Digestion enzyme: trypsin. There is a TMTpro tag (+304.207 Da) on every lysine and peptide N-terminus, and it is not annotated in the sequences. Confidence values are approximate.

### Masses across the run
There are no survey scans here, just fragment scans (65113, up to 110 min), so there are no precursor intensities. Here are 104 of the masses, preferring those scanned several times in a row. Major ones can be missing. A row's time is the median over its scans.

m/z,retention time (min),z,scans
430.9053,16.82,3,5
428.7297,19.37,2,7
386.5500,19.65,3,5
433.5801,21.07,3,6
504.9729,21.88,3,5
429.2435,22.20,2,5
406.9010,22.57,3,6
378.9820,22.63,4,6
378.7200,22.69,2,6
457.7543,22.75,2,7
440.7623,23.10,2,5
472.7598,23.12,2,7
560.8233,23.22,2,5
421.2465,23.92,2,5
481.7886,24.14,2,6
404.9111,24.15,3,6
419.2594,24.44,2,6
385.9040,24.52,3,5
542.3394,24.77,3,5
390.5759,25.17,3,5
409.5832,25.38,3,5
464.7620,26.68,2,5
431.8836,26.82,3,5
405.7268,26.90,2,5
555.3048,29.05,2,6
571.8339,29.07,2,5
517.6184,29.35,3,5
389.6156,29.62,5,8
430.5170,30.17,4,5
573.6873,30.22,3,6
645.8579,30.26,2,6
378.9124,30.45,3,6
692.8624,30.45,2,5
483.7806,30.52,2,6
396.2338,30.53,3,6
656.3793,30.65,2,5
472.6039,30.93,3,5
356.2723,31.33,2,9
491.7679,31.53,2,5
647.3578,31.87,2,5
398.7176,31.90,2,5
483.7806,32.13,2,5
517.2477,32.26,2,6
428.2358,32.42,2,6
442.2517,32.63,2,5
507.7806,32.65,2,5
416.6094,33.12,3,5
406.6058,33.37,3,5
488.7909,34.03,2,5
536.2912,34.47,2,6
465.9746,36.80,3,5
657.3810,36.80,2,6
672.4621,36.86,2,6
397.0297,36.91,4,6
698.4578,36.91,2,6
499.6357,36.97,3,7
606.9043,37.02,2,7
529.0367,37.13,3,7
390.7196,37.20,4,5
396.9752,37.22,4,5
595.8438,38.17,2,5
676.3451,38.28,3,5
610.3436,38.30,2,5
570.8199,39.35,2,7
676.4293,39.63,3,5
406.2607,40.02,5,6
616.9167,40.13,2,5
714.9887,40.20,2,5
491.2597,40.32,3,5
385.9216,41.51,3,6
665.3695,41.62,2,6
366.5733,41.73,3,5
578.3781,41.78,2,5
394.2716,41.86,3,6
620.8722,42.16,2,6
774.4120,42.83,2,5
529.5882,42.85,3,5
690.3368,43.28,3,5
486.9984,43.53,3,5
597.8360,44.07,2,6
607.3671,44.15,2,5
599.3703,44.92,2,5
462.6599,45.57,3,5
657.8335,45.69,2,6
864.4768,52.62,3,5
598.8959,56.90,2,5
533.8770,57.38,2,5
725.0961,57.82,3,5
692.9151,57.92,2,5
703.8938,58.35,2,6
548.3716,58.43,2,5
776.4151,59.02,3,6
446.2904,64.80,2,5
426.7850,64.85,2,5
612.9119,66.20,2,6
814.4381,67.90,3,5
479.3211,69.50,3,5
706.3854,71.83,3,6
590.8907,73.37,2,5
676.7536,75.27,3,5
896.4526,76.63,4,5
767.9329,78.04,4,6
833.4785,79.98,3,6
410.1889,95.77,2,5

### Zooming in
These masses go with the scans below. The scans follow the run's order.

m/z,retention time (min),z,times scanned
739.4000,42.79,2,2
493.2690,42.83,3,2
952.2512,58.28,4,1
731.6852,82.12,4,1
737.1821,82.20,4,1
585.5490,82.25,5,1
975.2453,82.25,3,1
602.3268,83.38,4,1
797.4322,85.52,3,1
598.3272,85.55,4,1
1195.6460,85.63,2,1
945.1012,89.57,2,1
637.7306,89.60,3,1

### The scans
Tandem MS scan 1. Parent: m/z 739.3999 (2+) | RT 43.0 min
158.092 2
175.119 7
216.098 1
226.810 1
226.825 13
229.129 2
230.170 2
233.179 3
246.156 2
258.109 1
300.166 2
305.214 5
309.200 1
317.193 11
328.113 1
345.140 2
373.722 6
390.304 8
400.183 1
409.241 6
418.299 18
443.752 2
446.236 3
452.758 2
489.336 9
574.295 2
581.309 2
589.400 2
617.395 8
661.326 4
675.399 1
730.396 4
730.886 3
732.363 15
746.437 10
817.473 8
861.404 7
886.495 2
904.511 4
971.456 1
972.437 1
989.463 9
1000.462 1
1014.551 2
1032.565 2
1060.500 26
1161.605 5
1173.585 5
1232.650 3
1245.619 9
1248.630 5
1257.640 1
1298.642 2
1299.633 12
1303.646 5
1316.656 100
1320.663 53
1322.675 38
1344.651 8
ID: LAQEASQEAAR, probability 99%
Assignments: 175.119: y1; 246.156: y2; 317.193: y3; 446.236: y4; 574.295: y5; 661.326: y6; 732.363: y7; 861.404: y8; 989.463: y9; 1060.500: y10; 418.299: b1; 489.336: b2; 617.395: b3; 746.437: b4; 817.473: b5; 904.511: b6; 1032.565: b7; 1161.605: b8; 1232.650: b9; 158.092: y1-NH3; 229.129: y2-NH3; 300.166: y3-NH3; 971.456: y9-H2O; 972.437: y9-NH3; 886.495: b6-H2O; 1014.551: b7-H2O; 390.304: a1; 589.400: a3; 730.396: parent-H2O²⁺; 730.886: parent-NH3²⁺; 345.140: internal SQE; 400.183: internal AQEA; 305.214: tag ion

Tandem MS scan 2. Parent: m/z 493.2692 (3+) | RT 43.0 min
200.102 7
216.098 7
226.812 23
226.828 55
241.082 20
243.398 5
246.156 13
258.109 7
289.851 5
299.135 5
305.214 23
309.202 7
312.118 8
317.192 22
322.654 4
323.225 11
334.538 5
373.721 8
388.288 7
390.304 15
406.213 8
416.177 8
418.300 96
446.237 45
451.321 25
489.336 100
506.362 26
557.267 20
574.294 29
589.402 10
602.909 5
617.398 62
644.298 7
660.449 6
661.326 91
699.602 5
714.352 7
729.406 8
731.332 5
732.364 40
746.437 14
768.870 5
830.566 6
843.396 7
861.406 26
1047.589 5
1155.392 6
Same neutral mass as scan 1, at another charge and at about the same time. The peaks in common include scan 1's b4, y2, y3, y4, y5, y6, y7 and y8.
ID: LAQEASQEAAR, probability 99%
Assignments: 246.156: y2; 317.192: y3; 446.237: y4; 574.294: y5; 661.326: y6; 732.364: y7; 861.406: y8; 418.300: b1; 489.336: b2; 617.398: b3; 746.437: b4; 557.267: y5-NH3; 644.298: y6-NH3; 322.654: y6-NH3²⁺; 714.352: y7-H2O; 843.396: y8-H2O; 729.406: b4-NH3; 390.304: a1; 589.402: a3; 200.102: internal AQ; 216.098: internal SQ; 258.109: internal QE; 416.177: internal QEAS; 305.214: tag ion

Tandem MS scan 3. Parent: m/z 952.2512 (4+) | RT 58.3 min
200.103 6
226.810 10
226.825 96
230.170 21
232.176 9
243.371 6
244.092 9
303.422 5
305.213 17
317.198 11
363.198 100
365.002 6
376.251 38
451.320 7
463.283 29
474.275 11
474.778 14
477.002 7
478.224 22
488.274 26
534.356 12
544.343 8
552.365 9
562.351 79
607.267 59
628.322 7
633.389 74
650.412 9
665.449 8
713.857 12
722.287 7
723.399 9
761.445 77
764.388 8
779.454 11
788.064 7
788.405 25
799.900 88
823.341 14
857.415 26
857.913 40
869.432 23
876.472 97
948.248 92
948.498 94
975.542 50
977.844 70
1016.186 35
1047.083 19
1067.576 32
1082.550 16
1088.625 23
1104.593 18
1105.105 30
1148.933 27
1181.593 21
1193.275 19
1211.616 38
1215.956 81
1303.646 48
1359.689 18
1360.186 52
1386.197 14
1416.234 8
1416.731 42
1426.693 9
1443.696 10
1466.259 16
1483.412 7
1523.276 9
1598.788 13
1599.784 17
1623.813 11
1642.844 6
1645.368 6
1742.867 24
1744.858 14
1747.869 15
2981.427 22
ID: ASVAQN(deam)VILNETKDDATGNKTDEDSTR, probability 99%
Assignments: 363.198: y3; 478.224: y4; 607.267: y5; 722.287: y6; 823.341: y7; 628.322: y8²⁺; 713.857: y10²⁺; 764.388: y11²⁺; 1598.788: y12; 799.900: y12²⁺; 857.415: y13²⁺; 1181.593: y16²⁺; 788.064: y16³⁺; 1359.689: y19²⁺; 1416.234: y20²⁺; 1523.276: y22²⁺; 376.251: b1; 463.283: b2; 562.351: b3; 633.389: b4; 761.445: b5; 876.472: b6; 975.542: b7; 1088.625: b8; 1047.083: b14²⁺; 1104.593: b15²⁺; 544.343: b3-H2O; 534.356: a3; 200.103: internal AQ; 244.092: internal QN(deam); 305.213: tag ion; 857.913: y13²⁺ iso1; 1360.186: y19²⁺ iso1; 1599.784: y12 iso1

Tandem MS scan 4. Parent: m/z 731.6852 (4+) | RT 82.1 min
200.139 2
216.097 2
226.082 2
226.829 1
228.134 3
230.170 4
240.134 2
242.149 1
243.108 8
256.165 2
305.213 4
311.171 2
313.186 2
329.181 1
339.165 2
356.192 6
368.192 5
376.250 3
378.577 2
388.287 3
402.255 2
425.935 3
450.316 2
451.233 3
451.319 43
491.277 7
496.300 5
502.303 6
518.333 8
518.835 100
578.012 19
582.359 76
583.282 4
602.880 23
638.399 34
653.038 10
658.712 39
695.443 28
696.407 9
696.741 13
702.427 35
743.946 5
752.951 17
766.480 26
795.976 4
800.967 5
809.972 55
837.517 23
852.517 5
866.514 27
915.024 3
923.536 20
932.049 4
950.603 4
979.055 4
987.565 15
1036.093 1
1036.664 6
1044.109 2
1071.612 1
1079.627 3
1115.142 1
ID: ADLKPAAQTNINQLAAIMK, probability 99%
Assignments: 451.319: y1; 582.359: y2; 695.443: y3; 766.480: y4; 837.517: y5; 950.603: y6; 376.250: b1; 491.277: b2; 1036.664: b4; 518.835: b4²⁺; 602.880: b6²⁺; 638.399: b7²⁺; 702.427: b8²⁺; 752.951: b9²⁺; 809.972: b10²⁺; 866.514: b11²⁺; 923.536: b12²⁺; 987.565: b13²⁺; 1044.109: b14²⁺; 1079.627: b15²⁺; 1115.142: b16²⁺; 743.946: b9-H2O²⁺; 800.967: b10-H2O²⁺; 915.024: b12-NH3²⁺; 979.055: b13-NH3²⁺; 200.139: internal NI-CO; 216.097: internal TN; 228.134: internal NI; 240.134: internal PAA; 242.149: internal QL; 243.108: internal NQ; 256.165: internal LAA; 311.171: internal TNI-H2O; 313.186: internal QLA; 329.181: internal TNI; 356.192: internal INQ; 368.192: internal PAAQ; 583.282: internal PAAQTN; 305.213: tag ion

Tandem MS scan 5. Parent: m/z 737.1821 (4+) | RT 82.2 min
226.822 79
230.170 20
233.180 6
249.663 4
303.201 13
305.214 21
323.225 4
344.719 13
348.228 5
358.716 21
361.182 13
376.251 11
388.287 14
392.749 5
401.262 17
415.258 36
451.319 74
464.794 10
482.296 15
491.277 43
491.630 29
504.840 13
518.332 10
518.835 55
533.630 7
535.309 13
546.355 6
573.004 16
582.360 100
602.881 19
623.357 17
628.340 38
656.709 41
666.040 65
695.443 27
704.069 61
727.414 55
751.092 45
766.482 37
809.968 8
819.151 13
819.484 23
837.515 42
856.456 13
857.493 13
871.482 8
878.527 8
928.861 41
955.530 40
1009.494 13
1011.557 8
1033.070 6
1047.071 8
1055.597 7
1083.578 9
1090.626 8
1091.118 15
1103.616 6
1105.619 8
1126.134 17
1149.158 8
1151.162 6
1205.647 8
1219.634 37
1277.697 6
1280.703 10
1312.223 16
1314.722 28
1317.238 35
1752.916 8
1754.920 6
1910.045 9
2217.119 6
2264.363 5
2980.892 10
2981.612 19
ID: unassigned

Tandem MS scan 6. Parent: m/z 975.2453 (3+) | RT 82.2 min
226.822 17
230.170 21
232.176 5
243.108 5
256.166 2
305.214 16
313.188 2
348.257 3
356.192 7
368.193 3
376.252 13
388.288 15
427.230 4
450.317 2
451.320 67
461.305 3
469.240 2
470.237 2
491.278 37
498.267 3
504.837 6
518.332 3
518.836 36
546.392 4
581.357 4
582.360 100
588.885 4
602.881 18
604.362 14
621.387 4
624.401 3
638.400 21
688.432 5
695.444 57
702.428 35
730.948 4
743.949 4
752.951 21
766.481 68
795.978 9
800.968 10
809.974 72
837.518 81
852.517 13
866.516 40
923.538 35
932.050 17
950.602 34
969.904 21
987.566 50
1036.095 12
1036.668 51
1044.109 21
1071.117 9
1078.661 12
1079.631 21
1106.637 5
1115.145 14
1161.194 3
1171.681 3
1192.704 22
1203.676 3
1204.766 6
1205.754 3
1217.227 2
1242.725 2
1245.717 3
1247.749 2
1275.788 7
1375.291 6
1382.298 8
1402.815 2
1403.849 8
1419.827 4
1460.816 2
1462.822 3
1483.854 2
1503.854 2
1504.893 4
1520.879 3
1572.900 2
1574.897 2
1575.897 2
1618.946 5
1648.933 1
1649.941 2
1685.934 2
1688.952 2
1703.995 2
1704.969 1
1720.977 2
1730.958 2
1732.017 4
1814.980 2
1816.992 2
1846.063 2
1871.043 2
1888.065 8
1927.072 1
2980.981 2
Same neutral mass as scan 4, at another charge and at about the same time. Shared peaks include that scan's b15²⁺, b16²⁺, y1, y2, y3, y4, y5 and y6.
ID: ADLKPAAQTNINQLAAIMK, probability 99%
Assignments: 451.320: y1; 582.360: y2; 695.444: y3; 766.481: y4; 837.518: y5; 950.602: y6; 1078.661: y7; 1192.704: y8; 1419.827: y10; 1520.879: y11; 1648.933: y12; 1888.065: y15; 1217.227: y17²⁺; 376.252: b1; 491.278: b2; 604.362: b3; 1036.668: b4; 518.836: b4²⁺; 602.881: b6²⁺; 1275.788: b7; 638.400: b7²⁺; 1403.849: b8; 702.428: b8²⁺; 1504.893: b9; 752.951: b9²⁺; 1618.946: b10; 809.974: b10²⁺; 1732.017: b11; 866.516: b11²⁺; 1846.063: b12; 923.538: b12²⁺; 987.566: b13²⁺; 1044.109: b14²⁺; 1079.631: b15²⁺; 1115.145: b16²⁺; 1171.681: b17²⁺; 1402.815: y10-NH3; 1503.854: y11-NH3; 1871.043: y15-NH3; 743.949: b9-H2O²⁺; 800.968: b10-H2O²⁺; 1071.117: b15-NH3²⁺; 1106.637: b16-NH3²⁺; 348.257: a1; 243.108: internal NQ; 256.166: internal LAA; 313.188: internal QLA; 356.192: internal INQ; 368.193: internal PAAQ; 427.230: internal NQLA; 469.240: internal PAAQT; 470.237: internal NINQ; 546.392: internal LK; 305.214: tag ion; 1649.941: y12 iso1

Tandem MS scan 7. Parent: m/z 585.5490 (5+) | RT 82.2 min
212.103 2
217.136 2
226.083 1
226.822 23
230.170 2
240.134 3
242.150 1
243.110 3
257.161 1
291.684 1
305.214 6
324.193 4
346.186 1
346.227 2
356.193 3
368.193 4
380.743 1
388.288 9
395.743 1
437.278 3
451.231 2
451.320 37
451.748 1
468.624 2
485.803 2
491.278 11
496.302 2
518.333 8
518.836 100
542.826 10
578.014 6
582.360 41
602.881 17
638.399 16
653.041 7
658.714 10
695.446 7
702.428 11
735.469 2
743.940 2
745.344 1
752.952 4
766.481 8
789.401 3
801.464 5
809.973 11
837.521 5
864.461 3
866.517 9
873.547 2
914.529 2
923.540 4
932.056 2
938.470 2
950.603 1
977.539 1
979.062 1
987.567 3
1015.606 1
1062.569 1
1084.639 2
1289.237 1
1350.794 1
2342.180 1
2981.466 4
Same neutral mass as scan 4, in a different charge state and at about the same time. Recurring here: that scan's b12²⁺, b13²⁺, y1, y2, y3, y4, y5 and y6.
ID: ADLKPAAQTNINQLAAIMK, probability 99%
Assignments: 451.320: y1; 582.360: y2; 291.684: y2²⁺; 695.446: y3; 766.481: y4; 837.521: y5; 950.603: y6; 491.278: b2; 518.836: b4²⁺; 602.881: b6²⁺; 638.399: b7²⁺; 702.428: b8²⁺; 752.952: b9²⁺; 809.973: b10²⁺; 866.517: b11²⁺; 923.540: b12²⁺; 987.567: b13²⁺; 743.940: b9-H2O²⁺; 801.464: b10-NH3²⁺; 914.529: b12-H2O²⁺; 979.062: b13-NH3²⁺; 240.134: internal PAA; 242.150: internal QL; 243.110: internal NQ; 356.193: internal INQ; 368.193: internal PAAQ; 305.214: tag ion

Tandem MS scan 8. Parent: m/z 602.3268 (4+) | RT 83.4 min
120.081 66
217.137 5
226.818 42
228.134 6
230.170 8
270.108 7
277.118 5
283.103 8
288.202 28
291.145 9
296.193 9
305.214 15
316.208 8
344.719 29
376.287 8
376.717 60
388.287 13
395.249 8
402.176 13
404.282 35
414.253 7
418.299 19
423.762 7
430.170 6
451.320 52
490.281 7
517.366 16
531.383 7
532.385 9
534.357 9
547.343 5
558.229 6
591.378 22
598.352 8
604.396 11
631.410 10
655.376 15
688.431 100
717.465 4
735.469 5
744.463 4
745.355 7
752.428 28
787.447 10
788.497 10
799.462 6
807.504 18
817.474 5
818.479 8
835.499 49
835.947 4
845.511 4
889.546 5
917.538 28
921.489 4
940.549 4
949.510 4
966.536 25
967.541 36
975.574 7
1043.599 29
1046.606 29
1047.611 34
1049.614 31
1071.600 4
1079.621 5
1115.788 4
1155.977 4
ID: VINGFMIQGGGFEPGM(ox)K, probability 99%
Assignments: 451.320: y1; 598.352: y2; 655.376: y3; 752.428: y4; 376.717: y4²⁺; 404.282: b1; 517.366: b2; 631.410: b3; 688.431: b4; 835.499: b5; 966.536: b6; 1079.621: b7; 534.357: y2-CH4SO; 591.378: y3-CH4SO; 344.719: y4-CH4SO²⁺; 817.474: y5-CH4SO; 818.479: b5-NH3; 949.510: b6-NH3; 376.287: a1; 807.504: a5; 228.134: internal IN; 277.118: internal FE; 120.081: immonium F; 305.214: tag ion

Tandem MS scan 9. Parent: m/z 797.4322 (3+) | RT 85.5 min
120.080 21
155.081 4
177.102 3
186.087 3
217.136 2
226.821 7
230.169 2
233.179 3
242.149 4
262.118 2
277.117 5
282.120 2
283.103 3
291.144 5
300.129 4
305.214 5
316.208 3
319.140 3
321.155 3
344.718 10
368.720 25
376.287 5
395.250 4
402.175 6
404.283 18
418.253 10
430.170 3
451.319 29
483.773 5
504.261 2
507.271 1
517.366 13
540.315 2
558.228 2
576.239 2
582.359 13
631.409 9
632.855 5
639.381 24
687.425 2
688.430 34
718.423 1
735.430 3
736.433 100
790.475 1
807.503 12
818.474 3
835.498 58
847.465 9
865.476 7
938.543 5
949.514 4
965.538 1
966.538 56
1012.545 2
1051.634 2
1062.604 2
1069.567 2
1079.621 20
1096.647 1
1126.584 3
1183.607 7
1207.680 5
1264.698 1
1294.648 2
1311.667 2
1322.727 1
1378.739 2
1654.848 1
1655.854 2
Compared with scan 8, the neutral mass is about 16.00 Da lighter. The peaks in common include that scan's b1, b2, b3, b4, b5, b6, b7 and y1. Shifted by that mass, divided by the ion's charge: that scan's y2 to 582.359, y3 to 639.381, y4 to 736.433, y4²⁺ to 368.720.
ID: VINGFMIQGGGFEPGMK, probability 99%
Assignments: 451.319: y1; 582.359: y2; 639.381: y3; 736.433: y4; 368.720: y4²⁺; 865.476: y5; 1012.545: y6; 1069.567: y7; 1126.584: y8; 1183.607: y9; 1311.667: y10; 404.283: b1; 517.366: b2; 631.409: b3; 688.430: b4; 835.498: b5; 966.538: b6; 1079.621: b7; 1207.680: b8; 1264.698: b9; 1378.739: b11; 1654.848: b13; 718.423: y4-H2O; 847.465: y5-H2O; 1294.648: y10-NH3; 818.474: b5-NH3; 949.514: b6-NH3; 1062.604: b7-NH3; 376.287: a1; 807.503: a5; 938.543: a6; 1051.634: a7; 155.081: internal PG; 186.087: internal QG; 242.149: internal IQ; 262.118: internal GGF; 277.117: internal FE; 300.129: internal QGGG; 319.140: internal NGF; 120.080: immonium F; 305.214: tag ion; 1655.854: b13 iso1

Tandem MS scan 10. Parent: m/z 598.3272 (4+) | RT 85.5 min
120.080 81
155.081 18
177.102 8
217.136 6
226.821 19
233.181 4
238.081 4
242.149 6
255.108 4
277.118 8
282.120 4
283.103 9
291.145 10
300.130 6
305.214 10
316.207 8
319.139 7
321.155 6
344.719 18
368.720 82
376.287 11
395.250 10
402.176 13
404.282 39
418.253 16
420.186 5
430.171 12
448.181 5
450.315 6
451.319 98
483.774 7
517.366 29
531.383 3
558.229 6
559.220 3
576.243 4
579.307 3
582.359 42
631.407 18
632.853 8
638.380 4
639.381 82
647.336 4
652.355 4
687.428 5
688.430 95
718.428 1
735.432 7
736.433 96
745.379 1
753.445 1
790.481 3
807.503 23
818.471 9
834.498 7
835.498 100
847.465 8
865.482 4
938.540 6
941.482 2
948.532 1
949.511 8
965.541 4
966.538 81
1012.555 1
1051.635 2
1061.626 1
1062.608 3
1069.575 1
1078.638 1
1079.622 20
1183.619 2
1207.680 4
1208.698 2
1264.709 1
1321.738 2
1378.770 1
The same neutral mass as scan 9, in a different charge state and at about the same time. Shared peaks include scan 9's b9, y1, y2, y3, y4, y4²⁺, y5 and y7.
ID: VINGFMIQGGGFEPGMK, probability 99%
Assignments: 451.319: y1; 582.359: y2; 639.381: y3; 736.433: y4; 368.720: y4²⁺; 865.482: y5; 1069.575: y7; 404.282: b1; 517.366: b2; 631.407: b3; 688.430: b4; 835.498: b5; 966.538: b6; 1079.622: b7; 1207.680: b8; 1264.709: b9; 718.428: y4-H2O; 847.465: y5-H2O; 647.336: y10-H2O²⁺; 818.471: b5-NH3; 948.532: b6-H2O; 949.511: b6-NH3; 376.287: a1; 807.503: a5; 938.540: a6; 155.081: internal PG; 242.149: internal IQ; 277.118: internal FE; 300.130: internal QGGG; 319.139: internal NGF; 120.080: immonium F; 305.214: tag ion

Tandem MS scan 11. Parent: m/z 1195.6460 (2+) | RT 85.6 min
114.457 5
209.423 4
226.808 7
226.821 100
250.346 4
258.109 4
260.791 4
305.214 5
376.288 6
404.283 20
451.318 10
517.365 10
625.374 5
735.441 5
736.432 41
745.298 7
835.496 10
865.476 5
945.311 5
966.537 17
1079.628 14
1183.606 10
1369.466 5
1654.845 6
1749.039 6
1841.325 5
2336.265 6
The same neutral mass as scan 10, at another charge and at about the same time. Shared peaks include scan 10's b1, b2, b5, b6, b7, y1, y4 and y5.
ID: VINGFMIQGGGFEPGMK, probability 99%
Assignments: 451.318: y1; 736.432: y4; 865.476: y5; 1183.606: y9; 404.283: b1; 517.365: b2; 835.496: b5; 966.537: b6; 1079.628: b7; 1654.845: b13; 376.288: a1; 305.214: tag ion

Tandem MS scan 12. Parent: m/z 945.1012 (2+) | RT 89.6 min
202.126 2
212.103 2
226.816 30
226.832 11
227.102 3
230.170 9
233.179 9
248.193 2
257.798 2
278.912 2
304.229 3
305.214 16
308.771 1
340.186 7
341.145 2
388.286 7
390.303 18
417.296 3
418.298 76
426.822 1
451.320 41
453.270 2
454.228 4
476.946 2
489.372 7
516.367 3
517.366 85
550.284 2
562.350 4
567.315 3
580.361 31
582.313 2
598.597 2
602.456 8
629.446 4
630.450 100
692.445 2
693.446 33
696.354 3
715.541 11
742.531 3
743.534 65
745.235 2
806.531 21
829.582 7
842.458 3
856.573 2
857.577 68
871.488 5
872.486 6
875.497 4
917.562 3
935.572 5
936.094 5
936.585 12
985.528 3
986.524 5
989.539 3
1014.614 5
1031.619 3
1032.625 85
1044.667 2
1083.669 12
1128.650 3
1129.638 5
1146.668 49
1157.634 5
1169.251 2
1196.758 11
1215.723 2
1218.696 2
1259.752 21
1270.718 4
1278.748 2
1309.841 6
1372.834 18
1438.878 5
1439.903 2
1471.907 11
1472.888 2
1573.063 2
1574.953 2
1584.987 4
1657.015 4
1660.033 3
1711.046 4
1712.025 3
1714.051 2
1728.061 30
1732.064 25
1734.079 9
ID: LVLINPELLEK, probability 99%
Assignments: 451.320: y1; 580.361: y2; 693.446: y3; 806.531: y4; 935.572: y5; 1032.625: y6; 1146.668: y7; 1259.752: y8; 1372.834: y9; 1471.907: y10; 418.298: b1; 517.366: b2; 630.450: b3; 743.534: b4; 857.577: b5; 1083.669: b7; 1196.758: b8; 1309.841: b9; 1438.878: b10; 562.350: y2-H2O; 917.562: y5-H2O; 1014.614: y6-H2O; 1128.650: y7-H2O; 1129.638: y7-NH3; 390.303: a1; 489.372: a2; 602.456: a3; 715.541: a4; 829.582: a5; 936.094: parent-H2O²⁺; 936.585: parent-NH3²⁺; 212.103: internal NP; 227.102: internal PE; 340.186: internal PEL; 341.145: internal NPE; 453.270: internal PELL; 454.228: internal INPE; 582.313: internal PELLE; 305.214: tag ion

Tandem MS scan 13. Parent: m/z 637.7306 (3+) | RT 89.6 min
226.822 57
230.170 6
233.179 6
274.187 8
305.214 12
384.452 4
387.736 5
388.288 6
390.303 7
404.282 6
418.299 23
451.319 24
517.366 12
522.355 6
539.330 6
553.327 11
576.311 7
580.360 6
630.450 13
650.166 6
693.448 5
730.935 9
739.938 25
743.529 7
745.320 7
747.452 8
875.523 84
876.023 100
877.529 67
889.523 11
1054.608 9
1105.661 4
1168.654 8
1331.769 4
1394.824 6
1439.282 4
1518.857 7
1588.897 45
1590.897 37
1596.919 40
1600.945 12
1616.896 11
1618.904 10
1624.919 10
Against scan 12, this peptide measures about 21.98 Da heavier. The peaks in common include scan 12's b1, b2, b3, b4, y1, y2 and y3. Shifted by that mass: that scan's b7 to 1105.661, y6 to 1054.608, y7 to 1168.654, y9 to 1394.824.
ID: LVLINPELLEK and a sodium ion in place of a proton (+21.982 Da), position not fixed by the fragments, probability 90%
Assignments: 451.319: y1; 580.360: y2; 693.448: y3; 1054.608: y6; 1168.654: y7; 1394.824: y9; 747.452: y10²⁺; 418.299: b1; 517.366: b2; 630.450: b3; 743.529: b4; 1105.661: b7; 576.311: y7-NH3²⁺; 390.303: a1; 305.214: tag ion

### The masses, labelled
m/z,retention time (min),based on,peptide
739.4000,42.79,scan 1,LAQEASQEAAR
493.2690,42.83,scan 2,LAQEASQEAAR
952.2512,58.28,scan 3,ASVAQN(deam)VILNETKDDATGNKTDEDSTR
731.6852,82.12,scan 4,ADLKPAAQTNINQLAAIMK
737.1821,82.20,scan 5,no label
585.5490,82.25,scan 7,ADLKPAAQTNINQLAAIMK
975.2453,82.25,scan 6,ADLKPAAQTNINQLAAIMK
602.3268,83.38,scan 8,VINGFMIQGGGFEPGM(ox)K
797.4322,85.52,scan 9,VINGFMIQGGGFEPGMK
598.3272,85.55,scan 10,VINGFMIQGGGFEPGMK
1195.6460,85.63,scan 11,VINGFMIQGGGFEPGMK
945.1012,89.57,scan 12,LVLINPELLEK
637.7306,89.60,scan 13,"LVLINPELLEK and a sodium ion in place of a proton (+21.982 Da), position not fixed by the fragments"